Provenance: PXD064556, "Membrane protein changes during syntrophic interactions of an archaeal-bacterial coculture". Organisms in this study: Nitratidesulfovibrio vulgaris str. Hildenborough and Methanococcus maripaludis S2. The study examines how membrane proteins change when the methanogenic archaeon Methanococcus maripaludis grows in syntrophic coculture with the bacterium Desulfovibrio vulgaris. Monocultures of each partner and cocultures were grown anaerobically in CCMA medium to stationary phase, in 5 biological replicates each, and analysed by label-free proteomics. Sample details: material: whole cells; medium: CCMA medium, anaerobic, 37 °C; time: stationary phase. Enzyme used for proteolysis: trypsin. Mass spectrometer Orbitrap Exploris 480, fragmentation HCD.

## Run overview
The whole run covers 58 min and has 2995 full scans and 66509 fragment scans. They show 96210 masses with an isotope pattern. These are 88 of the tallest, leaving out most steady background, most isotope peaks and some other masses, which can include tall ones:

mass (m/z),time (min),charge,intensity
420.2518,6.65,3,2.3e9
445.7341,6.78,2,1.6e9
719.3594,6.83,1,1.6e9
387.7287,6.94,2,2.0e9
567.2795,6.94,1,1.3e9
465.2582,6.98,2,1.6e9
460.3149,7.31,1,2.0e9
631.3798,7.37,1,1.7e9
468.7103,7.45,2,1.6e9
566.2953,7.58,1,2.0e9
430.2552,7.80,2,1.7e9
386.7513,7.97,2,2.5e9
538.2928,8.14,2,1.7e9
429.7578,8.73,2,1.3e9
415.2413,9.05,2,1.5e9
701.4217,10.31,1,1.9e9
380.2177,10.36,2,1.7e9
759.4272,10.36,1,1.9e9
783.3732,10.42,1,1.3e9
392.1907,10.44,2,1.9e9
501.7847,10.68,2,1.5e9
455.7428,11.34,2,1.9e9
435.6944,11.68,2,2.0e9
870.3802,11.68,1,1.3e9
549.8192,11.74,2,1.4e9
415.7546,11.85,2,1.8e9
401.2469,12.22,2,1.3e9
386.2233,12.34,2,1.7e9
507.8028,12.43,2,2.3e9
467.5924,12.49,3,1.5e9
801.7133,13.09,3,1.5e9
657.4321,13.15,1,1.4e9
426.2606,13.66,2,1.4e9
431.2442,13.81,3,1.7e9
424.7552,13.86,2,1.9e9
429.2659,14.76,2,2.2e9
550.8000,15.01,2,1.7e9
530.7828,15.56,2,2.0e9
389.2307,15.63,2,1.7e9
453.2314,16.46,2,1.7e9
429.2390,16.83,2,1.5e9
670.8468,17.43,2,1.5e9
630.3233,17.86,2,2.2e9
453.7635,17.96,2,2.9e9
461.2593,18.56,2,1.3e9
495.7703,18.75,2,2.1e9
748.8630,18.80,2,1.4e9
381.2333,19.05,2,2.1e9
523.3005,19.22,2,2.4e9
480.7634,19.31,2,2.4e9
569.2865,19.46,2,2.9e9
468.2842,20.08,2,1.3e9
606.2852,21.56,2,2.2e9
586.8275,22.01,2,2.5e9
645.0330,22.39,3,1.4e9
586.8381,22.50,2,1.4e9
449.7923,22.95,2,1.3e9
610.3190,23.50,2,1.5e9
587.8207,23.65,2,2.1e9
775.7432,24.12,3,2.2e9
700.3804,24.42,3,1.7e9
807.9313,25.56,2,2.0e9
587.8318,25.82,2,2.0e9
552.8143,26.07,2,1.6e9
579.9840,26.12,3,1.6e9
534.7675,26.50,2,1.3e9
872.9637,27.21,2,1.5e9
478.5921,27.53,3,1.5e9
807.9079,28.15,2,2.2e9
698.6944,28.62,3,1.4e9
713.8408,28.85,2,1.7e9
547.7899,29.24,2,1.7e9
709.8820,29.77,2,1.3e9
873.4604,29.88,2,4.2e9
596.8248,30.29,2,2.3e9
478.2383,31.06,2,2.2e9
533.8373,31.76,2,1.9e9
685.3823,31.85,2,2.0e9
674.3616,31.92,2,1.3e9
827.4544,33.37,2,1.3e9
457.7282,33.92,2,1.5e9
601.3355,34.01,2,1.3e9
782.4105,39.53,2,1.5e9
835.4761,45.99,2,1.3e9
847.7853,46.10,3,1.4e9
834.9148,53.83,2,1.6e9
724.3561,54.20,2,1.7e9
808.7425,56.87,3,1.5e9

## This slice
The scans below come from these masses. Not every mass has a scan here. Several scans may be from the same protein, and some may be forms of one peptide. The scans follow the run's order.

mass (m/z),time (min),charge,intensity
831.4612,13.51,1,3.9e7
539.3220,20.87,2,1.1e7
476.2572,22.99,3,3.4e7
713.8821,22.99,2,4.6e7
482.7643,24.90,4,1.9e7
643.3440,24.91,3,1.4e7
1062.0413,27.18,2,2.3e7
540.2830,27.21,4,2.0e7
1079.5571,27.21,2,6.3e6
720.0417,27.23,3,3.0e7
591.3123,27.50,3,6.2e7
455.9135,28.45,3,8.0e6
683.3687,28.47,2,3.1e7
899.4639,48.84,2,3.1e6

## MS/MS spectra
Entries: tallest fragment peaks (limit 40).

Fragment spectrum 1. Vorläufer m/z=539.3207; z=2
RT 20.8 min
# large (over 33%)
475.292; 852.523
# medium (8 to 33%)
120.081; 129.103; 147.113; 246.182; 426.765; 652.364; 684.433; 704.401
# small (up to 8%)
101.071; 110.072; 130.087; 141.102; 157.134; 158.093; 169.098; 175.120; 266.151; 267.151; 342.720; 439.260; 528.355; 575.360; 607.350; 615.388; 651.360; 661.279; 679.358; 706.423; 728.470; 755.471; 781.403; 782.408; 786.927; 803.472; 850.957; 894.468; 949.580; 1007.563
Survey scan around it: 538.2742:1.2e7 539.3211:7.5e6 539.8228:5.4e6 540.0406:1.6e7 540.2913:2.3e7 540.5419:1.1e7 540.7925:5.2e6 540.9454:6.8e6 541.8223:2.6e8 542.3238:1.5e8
Interpreted peaks:
| m/z | ion |
|---|---|
| 101.07 | a2 |
| 129.10 | y1-H2O |
| 130.09 | y1-NH3 |
| 141.10 | internal AP-CO |
| 147.11 | y1 |
| 169.10 | internal AP |
| 246.18 | y2 |
| 266.15 | internal APP |
| 342.72 | y6(2+) |
| 426.77 | y8(2+) |
| 439.26 | internal PLVE |
| 475.29 | y9(2+) |
| 575.36 | internal PPAPLV |
| 607.35 | internal PAPLVE |
| 684.43 | y6 |
| 755.47 | y7 |
| 852.52 | y8 |
| 949.58 | y9 |
Peptide call: GAPPAPLVEVK
ID confidence: 0.99
From: Efflux transporter, RND family, MFP subunit (DVU_0060, Q72G03, Nitratidesulfovibrio vulgaris)
Likely interfering peptide: M[Oxidation]WVNNPELSPVGKK [z=3] - y5 528.36, y6 615.39, b5 661.28, y7 728.47

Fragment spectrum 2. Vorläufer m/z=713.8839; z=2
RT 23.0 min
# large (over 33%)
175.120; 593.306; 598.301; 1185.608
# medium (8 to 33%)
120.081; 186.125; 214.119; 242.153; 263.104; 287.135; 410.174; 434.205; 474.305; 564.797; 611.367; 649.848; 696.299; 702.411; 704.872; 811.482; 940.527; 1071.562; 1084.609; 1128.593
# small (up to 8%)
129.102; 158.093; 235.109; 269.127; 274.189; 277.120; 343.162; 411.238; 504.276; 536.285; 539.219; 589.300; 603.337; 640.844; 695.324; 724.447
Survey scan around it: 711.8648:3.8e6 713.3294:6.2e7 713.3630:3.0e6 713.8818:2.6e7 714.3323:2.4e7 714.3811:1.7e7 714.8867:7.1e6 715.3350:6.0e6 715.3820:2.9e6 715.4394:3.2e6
Interpreted peaks:
| m/z | ion |
|---|---|
| 158.09 | y1-NH3 |
| 175.12 | y1 |
| 242.15 | b3 |
| 274.19 | y2 |
| 474.31 | y4 |
| 536.29 | y9(2+) |
| 564.80 | y10(2+) |
| 593.31 | y11(2+) |
| 611.37 | y5 |
| 640.84 | y12-H2O(2+) |
| 649.85 | y12(2+) |
| 704.87 | precursor-H2O(2+) |
| 724.45 | y6 |
| 811.48 | y7 |
| 940.53 | y8 |
| 1071.56 | y9 |
| 1128.59 | y10 |
| 1185.61 | y11 |
Peptide call: GALGGMESIHTVVR
ID confidence: 0.99
From: Glycine/betaine/L-proline ABC transporter, periplasmic-binding protein (DVU_2297, Q729Q3, Nitratidesulfovibrio vulgaris)

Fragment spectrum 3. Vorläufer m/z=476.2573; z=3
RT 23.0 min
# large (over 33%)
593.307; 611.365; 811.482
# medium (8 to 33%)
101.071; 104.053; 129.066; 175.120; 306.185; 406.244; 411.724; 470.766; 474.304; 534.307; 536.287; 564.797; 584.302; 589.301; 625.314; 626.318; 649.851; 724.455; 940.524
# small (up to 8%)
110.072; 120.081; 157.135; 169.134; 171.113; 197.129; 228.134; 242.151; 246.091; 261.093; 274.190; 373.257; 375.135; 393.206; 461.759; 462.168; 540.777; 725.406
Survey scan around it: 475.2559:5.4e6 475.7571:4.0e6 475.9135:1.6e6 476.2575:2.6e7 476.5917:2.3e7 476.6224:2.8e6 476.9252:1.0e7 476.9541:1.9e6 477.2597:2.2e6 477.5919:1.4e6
The same neutral mass as scan 2, in a different charge state and at about the same time. Shared peaks include that scan's y5, y6, y7, y8, y9(2+), y10(2+), y11(2+) and y12(2+).
Interpreted peaks:
| m/z | ion |
|---|---|
| 101.07 | a2 |
| 104.05 | imm(M) |
| 110.07 | imm(H) |
| 129.07 | b2 |
| 171.11 | internal LG |
| 175.12 | y1 |
| 228.13 | internal LGG |
| 242.15 | b3 |
| 246.09 | internal GGM |
| 261.09 | internal ME |
| 274.19 | y2 |
| 306.19 | y5(2+) |
| 373.26 | y3 |
| 375.14 | internal GGME |
| 406.24 | y7(2+) |
| 461.76 | y8-H2O(2+) |
| 470.77 | y8(2+) |
| 474.30 | y4 |
| 536.29 | y9(2+) |
| 564.80 | y10(2+) |
| 584.30 | y11-H2O(2+) |
| 593.31 | y11(2+) |
| 611.37 | y5 |
| 649.85 | y12(2+) |
| 724.46 | y6 |
| 811.48 | y7 |
| 940.52 | y8 |
Peptide call: GALGGMESIHTVVR
ID confidence: 0.99
From: Glycine/betaine/L-proline ABC transporter, periplasmic-binding protein (DVU_2297, Q729Q3, Nitratidesulfovibrio vulgaris)

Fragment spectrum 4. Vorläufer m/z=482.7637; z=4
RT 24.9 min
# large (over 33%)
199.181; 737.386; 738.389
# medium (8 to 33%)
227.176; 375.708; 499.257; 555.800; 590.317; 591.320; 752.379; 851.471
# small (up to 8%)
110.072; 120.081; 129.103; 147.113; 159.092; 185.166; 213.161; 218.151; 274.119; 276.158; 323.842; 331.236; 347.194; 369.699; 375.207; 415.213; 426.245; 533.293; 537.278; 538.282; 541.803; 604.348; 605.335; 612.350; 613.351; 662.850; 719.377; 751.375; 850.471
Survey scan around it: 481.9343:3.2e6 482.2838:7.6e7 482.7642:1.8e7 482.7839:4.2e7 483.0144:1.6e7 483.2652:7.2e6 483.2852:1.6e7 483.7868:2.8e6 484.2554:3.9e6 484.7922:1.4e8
Interpreted peaks:
| m/z | ion |
|---|---|
| 110.07 | imm(H) |
| 120.08 | imm(F) |
| 129.10 | y1-H2O |
| 147.11 | y1 |
| 159.09 | imm(W) |
| 218.15 | y2 |
| 331.24 | y3 |
| 415.21 | b6(2+) |
| 499.26 | b8(2+) |
| 541.80 | y10-NH3(2+) |
| 555.80 | b9(2+) |
| 591.32 | y15(3+) |
| 604.35 | y5 |
| 605.34 | b10(2+) |
| 662.85 | b11(2+) |
| 719.38 | y6 |
Peptide call: RFMKEHPALVDSWLAK
ID confidence: 0.99
From: Glycine/betaine/L-proline ABC transporter, periplasmic-binding protein (DVU_2297, Q729Q3, Nitratidesulfovibrio vulgaris)
Likely interfering peptide: ILFGSVAEK [z=2] - b2 227.18, y2 276.16, y3 347.19, y5 533.29, y6 590.32, y7 737.39, y8 850.47

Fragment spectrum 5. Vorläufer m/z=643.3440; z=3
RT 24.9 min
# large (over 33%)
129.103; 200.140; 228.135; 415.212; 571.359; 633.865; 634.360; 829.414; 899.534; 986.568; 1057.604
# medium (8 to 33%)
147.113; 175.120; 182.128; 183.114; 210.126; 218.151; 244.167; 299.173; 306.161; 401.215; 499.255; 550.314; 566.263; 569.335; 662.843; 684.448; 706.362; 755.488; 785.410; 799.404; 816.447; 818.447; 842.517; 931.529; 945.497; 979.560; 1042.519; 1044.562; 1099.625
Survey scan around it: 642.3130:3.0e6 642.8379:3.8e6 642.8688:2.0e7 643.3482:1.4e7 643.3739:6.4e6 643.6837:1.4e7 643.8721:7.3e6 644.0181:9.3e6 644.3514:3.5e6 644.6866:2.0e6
The same neutral mass as scan 4, in a different charge state and at about the same time. Recurring here: that scan's b6(2+), b8(2+), b11(2+), y1 and y2.
Interpreted peaks:
| m/z | ion |
|---|---|
| 129.10 | y1-H2O |
| 147.11 | y1 |
| 200.14 | y2-H2O |
| 218.15 | y2 |
| 401.22 | y7-NH3(2+) |
| 415.21 | b6(2+) |
| 499.26 | b8(2+) |
| 550.31 | y10(2+) |
| 662.84 | b11(2+) |
| 706.36 | b12(2+) |
| 799.40 | b13(2+) |
| 818.45 | y7 |
| 829.41 | b6 |
| 931.53 | y8 |
| 1099.63 | y10 |
Peptide call: RFMKEHPALVDSWLAK
ID confidence: 0.90
From: Glycine/betaine/L-proline ABC transporter, periplasmic-binding protein (DVU_2297, Q729Q3, Nitratidesulfovibrio vulgaris)
Likely interfering peptide: QVASGSAIPSLVR [z=2] - y1 175.12, b2 228.14, b3 299.17, y5 571.36, y8 842.52, y9 899.53, y10 986.57, y11 1057.60

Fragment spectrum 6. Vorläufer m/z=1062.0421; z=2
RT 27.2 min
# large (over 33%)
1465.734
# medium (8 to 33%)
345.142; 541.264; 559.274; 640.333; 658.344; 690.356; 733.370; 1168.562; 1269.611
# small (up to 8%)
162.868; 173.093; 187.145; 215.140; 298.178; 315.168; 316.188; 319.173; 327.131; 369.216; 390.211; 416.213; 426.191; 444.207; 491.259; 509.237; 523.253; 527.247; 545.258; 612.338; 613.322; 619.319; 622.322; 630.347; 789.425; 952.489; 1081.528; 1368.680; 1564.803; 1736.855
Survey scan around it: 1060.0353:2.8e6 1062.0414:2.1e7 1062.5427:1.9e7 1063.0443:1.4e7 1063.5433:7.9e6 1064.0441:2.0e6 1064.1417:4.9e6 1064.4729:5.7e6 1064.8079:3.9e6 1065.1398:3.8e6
Interpreted peaks:
| m/z | ion |
|---|---|
| 173.09 | internal TA |
| 187.15 | a2 |
| 215.14 | b2 |
| 298.18 | b3-H2O |
| 316.19 | b3 |
| 319.17 | y3 |
| 345.14 | internal TAGD |
| 369.22 | b4-H2O |
| 390.21 | y4 |
| 491.26 | y5 |
| 541.26 | y10(2+) |
| 559.27 | b6 |
| 619.32 | y6 |
| 630.35 | a7 |
| 640.33 | b7-H2O |
| 658.34 | b7 |
| 690.36 | y7 |
| 733.37 | y14(2+) |
| 789.43 | y8 |
| 952.49 | y9 |
| 1081.53 | y10 |
| 1168.56 | y11 |
| 1269.61 | y12 |
| 1368.68 | y13 |
| 1465.73 | y14 |
| 1564.80 | y15 |
| 1736.86 | y17 |
Peptide call: TITAGDVPVTSEYVAQTAGSR
ID confidence: 0.99
From: Efflux transporter, RND family, MFP subunit (DVU_0060, Q72G03, Nitratidesulfovibrio vulgaris)

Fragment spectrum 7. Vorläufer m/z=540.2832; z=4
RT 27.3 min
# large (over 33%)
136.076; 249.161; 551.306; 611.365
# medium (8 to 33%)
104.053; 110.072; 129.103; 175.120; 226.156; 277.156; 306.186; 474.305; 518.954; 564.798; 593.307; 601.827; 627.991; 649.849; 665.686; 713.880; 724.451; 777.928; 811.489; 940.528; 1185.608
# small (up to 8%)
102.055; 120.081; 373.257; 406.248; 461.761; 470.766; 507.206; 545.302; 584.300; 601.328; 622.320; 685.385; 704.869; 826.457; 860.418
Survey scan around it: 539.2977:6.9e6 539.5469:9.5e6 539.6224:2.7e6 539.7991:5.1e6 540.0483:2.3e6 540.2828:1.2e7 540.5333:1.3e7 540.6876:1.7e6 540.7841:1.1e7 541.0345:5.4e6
Against scan 2, this peptide measures about 731.35 Da heavier. Shared peaks include scan 2's y5, y6, y7, y8, y10(2+), y11, y11(2+) and y12(2+).
Interpreted peaks:
| m/z | ion |
|---|---|
| 102.06 | imm(E) |
| 104.05 | imm(M) |
| 110.07 | imm(H) |
| 136.08 | imm(Y) |
| 175.12 | y1 |
| 226.16 | internal PK |
| 249.16 | a2 |
| 277.16 | b2 |
| 306.19 | y5(2+) |
| 373.26 | y3 |
| 406.25 | y7(2+) |
| 461.76 | y8-H2O(2+) |
| 470.77 | y8(2+) |
| 474.31 | y4 |
| 507.21 | b4 |
| 518.95 | y15(3+) |
| 551.31 | y16(3+) |
| 564.80 | y10(2+) |
| 584.30 | y11-H2O(2+) |
| 593.31 | y11(2+) |
| 611.37 | y5 |
| 627.99 | y18(3+) |
| 649.85 | y12(2+) |
| 665.69 | y19(3+) |
| 704.87 | y14-H2O(2+) |
| 713.88 | y14(2+) |
| 724.45 | y6 |
| 777.93 | y15(2+) |
| 811.49 | y7 |
| 826.46 | y16(2+) |
| 860.42 | b8 |
| 940.53 | y8 |
| 1185.61 | y11 |
Peptide call: YLDDPKGALGGMESIHTVVR
ID confidence: 0.99
From: Glycine/betaine/L-proline ABC transporter, periplasmic-binding protein (DVU_2297, Q729Q3, Nitratidesulfovibrio vulgaris)

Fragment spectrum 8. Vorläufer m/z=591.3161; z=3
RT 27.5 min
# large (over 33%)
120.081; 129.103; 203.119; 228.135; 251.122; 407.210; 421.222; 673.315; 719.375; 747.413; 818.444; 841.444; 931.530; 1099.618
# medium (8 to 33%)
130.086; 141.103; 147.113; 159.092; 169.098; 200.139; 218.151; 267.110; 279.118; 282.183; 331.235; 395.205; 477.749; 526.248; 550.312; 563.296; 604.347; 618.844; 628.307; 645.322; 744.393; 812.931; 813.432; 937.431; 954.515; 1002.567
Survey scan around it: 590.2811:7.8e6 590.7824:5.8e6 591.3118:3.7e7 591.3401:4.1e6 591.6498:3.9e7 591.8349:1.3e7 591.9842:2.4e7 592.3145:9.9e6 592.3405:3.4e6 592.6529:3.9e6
Compared with scan 5, this peptide measures about 156.08 Da lighter. Recurring here: scan 5's y1, y2, y7, y8, y10 and y10(2+). Moved by the same mass, divided by the ion's charge: scan 5's b6 to 673.32 (b5 here), b12(2+) to 628.31 (b11(2+) here).
Interpreted peaks:
| m/z | ion |
|---|---|
| 120.08 | imm(F) |
| 129.10 | y1-H2O |
| 130.09 | y1-NH3 |
| 141.10 | internal PA-CO |
| 147.11 | y1 |
| 159.09 | imm(W) |
| 169.10 | internal PA |
| 200.14 | y2-H2O |
| 218.15 | y2 |
| 251.12 | a2 |
| 267.11 | internal EH |
| 279.12 | b2 |
| 282.18 | internal PAL |
| 331.24 | y3 |
| 395.21 | internal KEH |
| 407.21 | b3 |
| 477.75 | b8(2+) |
| 526.25 | internal MKEH |
| 550.31 | y10(2+) |
| 604.35 | y5 |
| 618.84 | y11(2+) |
| 628.31 | b11(2+) |
| 645.32 | a5 |
| 673.32 | b5 |
| 719.38 | y6 |
| 747.41 | y13(2+) |
| 812.93 | y14(2+) |
| 813.43 | y14(2+) M+1 |
| 818.44 | y7 |
| 931.53 | y8 |
| 1002.57 | y9 |
| 1099.62 | y10 |
Peptide call: FMKEHPALVDSWLAK
ID confidence: 0.99
From: Glycine/betaine/L-proline ABC transporter, periplasmic-binding protein (DVU_2297, Q729Q3, Nitratidesulfovibrio vulgaris)

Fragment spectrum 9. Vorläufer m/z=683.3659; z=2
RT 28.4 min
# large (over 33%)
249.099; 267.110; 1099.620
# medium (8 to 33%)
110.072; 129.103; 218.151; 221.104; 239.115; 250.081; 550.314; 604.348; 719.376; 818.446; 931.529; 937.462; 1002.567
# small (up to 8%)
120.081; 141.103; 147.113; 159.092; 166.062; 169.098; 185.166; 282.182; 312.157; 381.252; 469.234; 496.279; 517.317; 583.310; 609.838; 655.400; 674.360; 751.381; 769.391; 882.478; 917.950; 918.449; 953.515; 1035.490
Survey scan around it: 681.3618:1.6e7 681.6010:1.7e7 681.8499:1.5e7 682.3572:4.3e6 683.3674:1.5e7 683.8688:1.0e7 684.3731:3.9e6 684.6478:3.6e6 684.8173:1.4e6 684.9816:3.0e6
Against scan 8, this peptide measures about 406.21 Da lighter. The peaks in common include scan 8's y2, y5, y6, y7, y8, y9, y10 and y10(2+). Shifted by that mass: scan 8's b5 to 267.11 (b2 here).
Interpreted peaks:
| m/z | ion |
|---|---|
| 110.07 | imm(H) |
| 129.10 | y1-H2O |
| 141.10 | internal PA-CO |
| 147.11 | y1 |
| 159.09 | imm(W) |
| 169.10 | internal PA |
| 218.15 | y2 |
| 239.12 | a2 |
| 249.10 | b2-H2O |
| 267.11 | b2 |
| 282.18 | internal PAL |
| 381.25 | internal PALV |
| 496.28 | internal PALVD |
| 517.32 | y4 |
| 550.31 | y10(2+) |
| 583.31 | internal PALVDS |
| 604.35 | y5 |
| 609.84 | y11-H2O(2+) |
| 674.36 | precursor-H2O(2+) |
| 719.38 | y6 |
| 818.45 | y7 |
| 931.53 | y8 |
| 1002.57 | y9 |
| 1035.49 | b9 |
| 1099.62 | y10 |
Peptide call: EHPALVDSWLAK
ID confidence: 0.99
From: Glycine/betaine/L-proline ABC transporter, periplasmic-binding protein (DVU_2297, Q729Q3, Nitratidesulfovibrio vulgaris)

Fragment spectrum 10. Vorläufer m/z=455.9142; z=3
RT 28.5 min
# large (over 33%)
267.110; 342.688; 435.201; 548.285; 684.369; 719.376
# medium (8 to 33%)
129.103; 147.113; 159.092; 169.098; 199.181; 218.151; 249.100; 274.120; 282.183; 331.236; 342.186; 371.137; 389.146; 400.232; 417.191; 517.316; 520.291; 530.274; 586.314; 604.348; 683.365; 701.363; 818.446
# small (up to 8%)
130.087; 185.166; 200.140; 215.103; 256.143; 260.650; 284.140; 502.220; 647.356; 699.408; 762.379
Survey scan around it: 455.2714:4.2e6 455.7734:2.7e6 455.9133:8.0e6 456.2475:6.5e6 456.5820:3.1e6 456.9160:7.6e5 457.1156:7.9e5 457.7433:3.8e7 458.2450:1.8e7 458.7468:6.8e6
The same neutral mass as scan 9, in a different charge state and at about the same time. The peaks in common include that scan's b2, y1, y2, y4, y5, y6 and y7.
Interpreted peaks:
| m/z | ion |
|---|---|
| 129.10 | y1-H2O |
| 130.09 | y1-NH3 |
| 147.11 | y1 |
| 159.09 | imm(W) |
| 169.10 | internal PA |
| 200.14 | y2-H2O |
| 215.10 | internal VD |
| 218.15 | y2 |
| 249.10 | b2-H2O |
| 267.11 | b2 |
| 274.12 | internal SW |
| 282.18 | internal PAL |
| 331.24 | y3 |
| 371.14 | internal DSW-H2O |
| 389.15 | internal DSW |
| 417.19 | b4-H2O |
| 435.20 | b4 |
| 517.32 | y4 |
| 520.29 | a5 |
| 530.27 | b5-H2O |
| 548.29 | b5 |
| 604.35 | y5 |
| 647.36 | b6 |
| 683.37 | precursor(2+) |
| 701.36 | y6-H2O |
| 719.38 | y6 |
| 762.38 | b7 |
| 818.45 | y7 |
Peptide call: EHPALVDSWLAK
ID confidence: 0.99
From: Glycine/betaine/L-proline ABC transporter, periplasmic-binding protein (DVU_2297, Q729Q3, Nitratidesulfovibrio vulgaris)

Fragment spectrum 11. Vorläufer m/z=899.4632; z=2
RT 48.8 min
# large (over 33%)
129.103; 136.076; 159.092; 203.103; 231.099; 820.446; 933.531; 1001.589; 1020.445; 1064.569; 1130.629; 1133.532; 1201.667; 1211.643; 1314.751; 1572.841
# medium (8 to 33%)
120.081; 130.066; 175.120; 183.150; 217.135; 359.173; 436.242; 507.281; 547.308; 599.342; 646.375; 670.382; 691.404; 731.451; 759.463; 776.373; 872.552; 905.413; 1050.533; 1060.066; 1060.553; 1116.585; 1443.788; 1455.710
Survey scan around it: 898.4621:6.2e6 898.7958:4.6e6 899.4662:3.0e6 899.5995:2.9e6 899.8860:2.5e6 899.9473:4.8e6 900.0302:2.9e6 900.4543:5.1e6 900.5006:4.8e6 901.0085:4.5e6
Interpreted peaks: nothing assigned
Peptide call: unidentified

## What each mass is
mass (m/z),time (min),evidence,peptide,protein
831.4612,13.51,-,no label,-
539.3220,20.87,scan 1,GAPPAPLVEVK,"Efflux transporter, RND family, MFP subunit (Q72G03)"
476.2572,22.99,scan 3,GALGGMESIHTVVR,"Glycine/betaine/L-proline ABC transporter, periplasmic-binding protein (Q729Q3)"
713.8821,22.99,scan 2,GALGGMESIHTVVR,"Glycine/betaine/L-proline ABC transporter, periplasmic-binding protein (Q729Q3)"
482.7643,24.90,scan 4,RFMKEHPALVDSWLAK,"Glycine/betaine/L-proline ABC transporter, periplasmic-binding protein (Q729Q3)"
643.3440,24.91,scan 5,RFMKEHPALVDSWLAK,"Glycine/betaine/L-proline ABC transporter, periplasmic-binding protein (Q729Q3)"
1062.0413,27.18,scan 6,TITAGDVPVTSEYVAQTAGSR,"Efflux transporter, RND family, MFP subunit (Q72G03)"
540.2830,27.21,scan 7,YLDDPKGALGGMESIHTVVR,"Glycine/betaine/L-proline ABC transporter, periplasmic-binding protein (Q729Q3)"
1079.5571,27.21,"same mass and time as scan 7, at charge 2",YLDDPKGALGGMESIHTVVR,"Glycine/betaine/L-proline ABC transporter, periplasmic-binding protein (Q729Q3)"
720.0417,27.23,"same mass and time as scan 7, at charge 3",YLDDPKGALGGMESIHTVVR,"Glycine/betaine/L-proline ABC transporter, periplasmic-binding protein (Q729Q3)"
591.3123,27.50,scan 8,FMKEHPALVDSWLAK,"Glycine/betaine/L-proline ABC transporter, periplasmic-binding protein (Q729Q3)"
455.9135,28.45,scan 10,EHPALVDSWLAK,"Glycine/betaine/L-proline ABC transporter, periplasmic-binding protein (Q729Q3)"
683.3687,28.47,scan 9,EHPALVDSWLAK,"Glycine/betaine/L-proline ABC transporter, periplasmic-binding protein (Q729Q3)"
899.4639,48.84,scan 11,no label,-

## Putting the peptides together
- Scans 1 and 6: 2 peptides of Efflux transporter, RND family, MFP subunit (DVU_0060, Q72G03, Nitratidesulfovibrio vulgaris). These scans cover residues 34-65 of its 394 residues.
- Scans 2, 3, 4, 5, 7, 8, 9 and 10: 5 peptides of Glycine/betaine/L-proline ABC transporter, periplasmic-binding protein (DVU_2297, Q729Q3, Nitratidesulfovibrio vulgaris). These scans cover residues 206-225 and 270-285 of its 285 residues.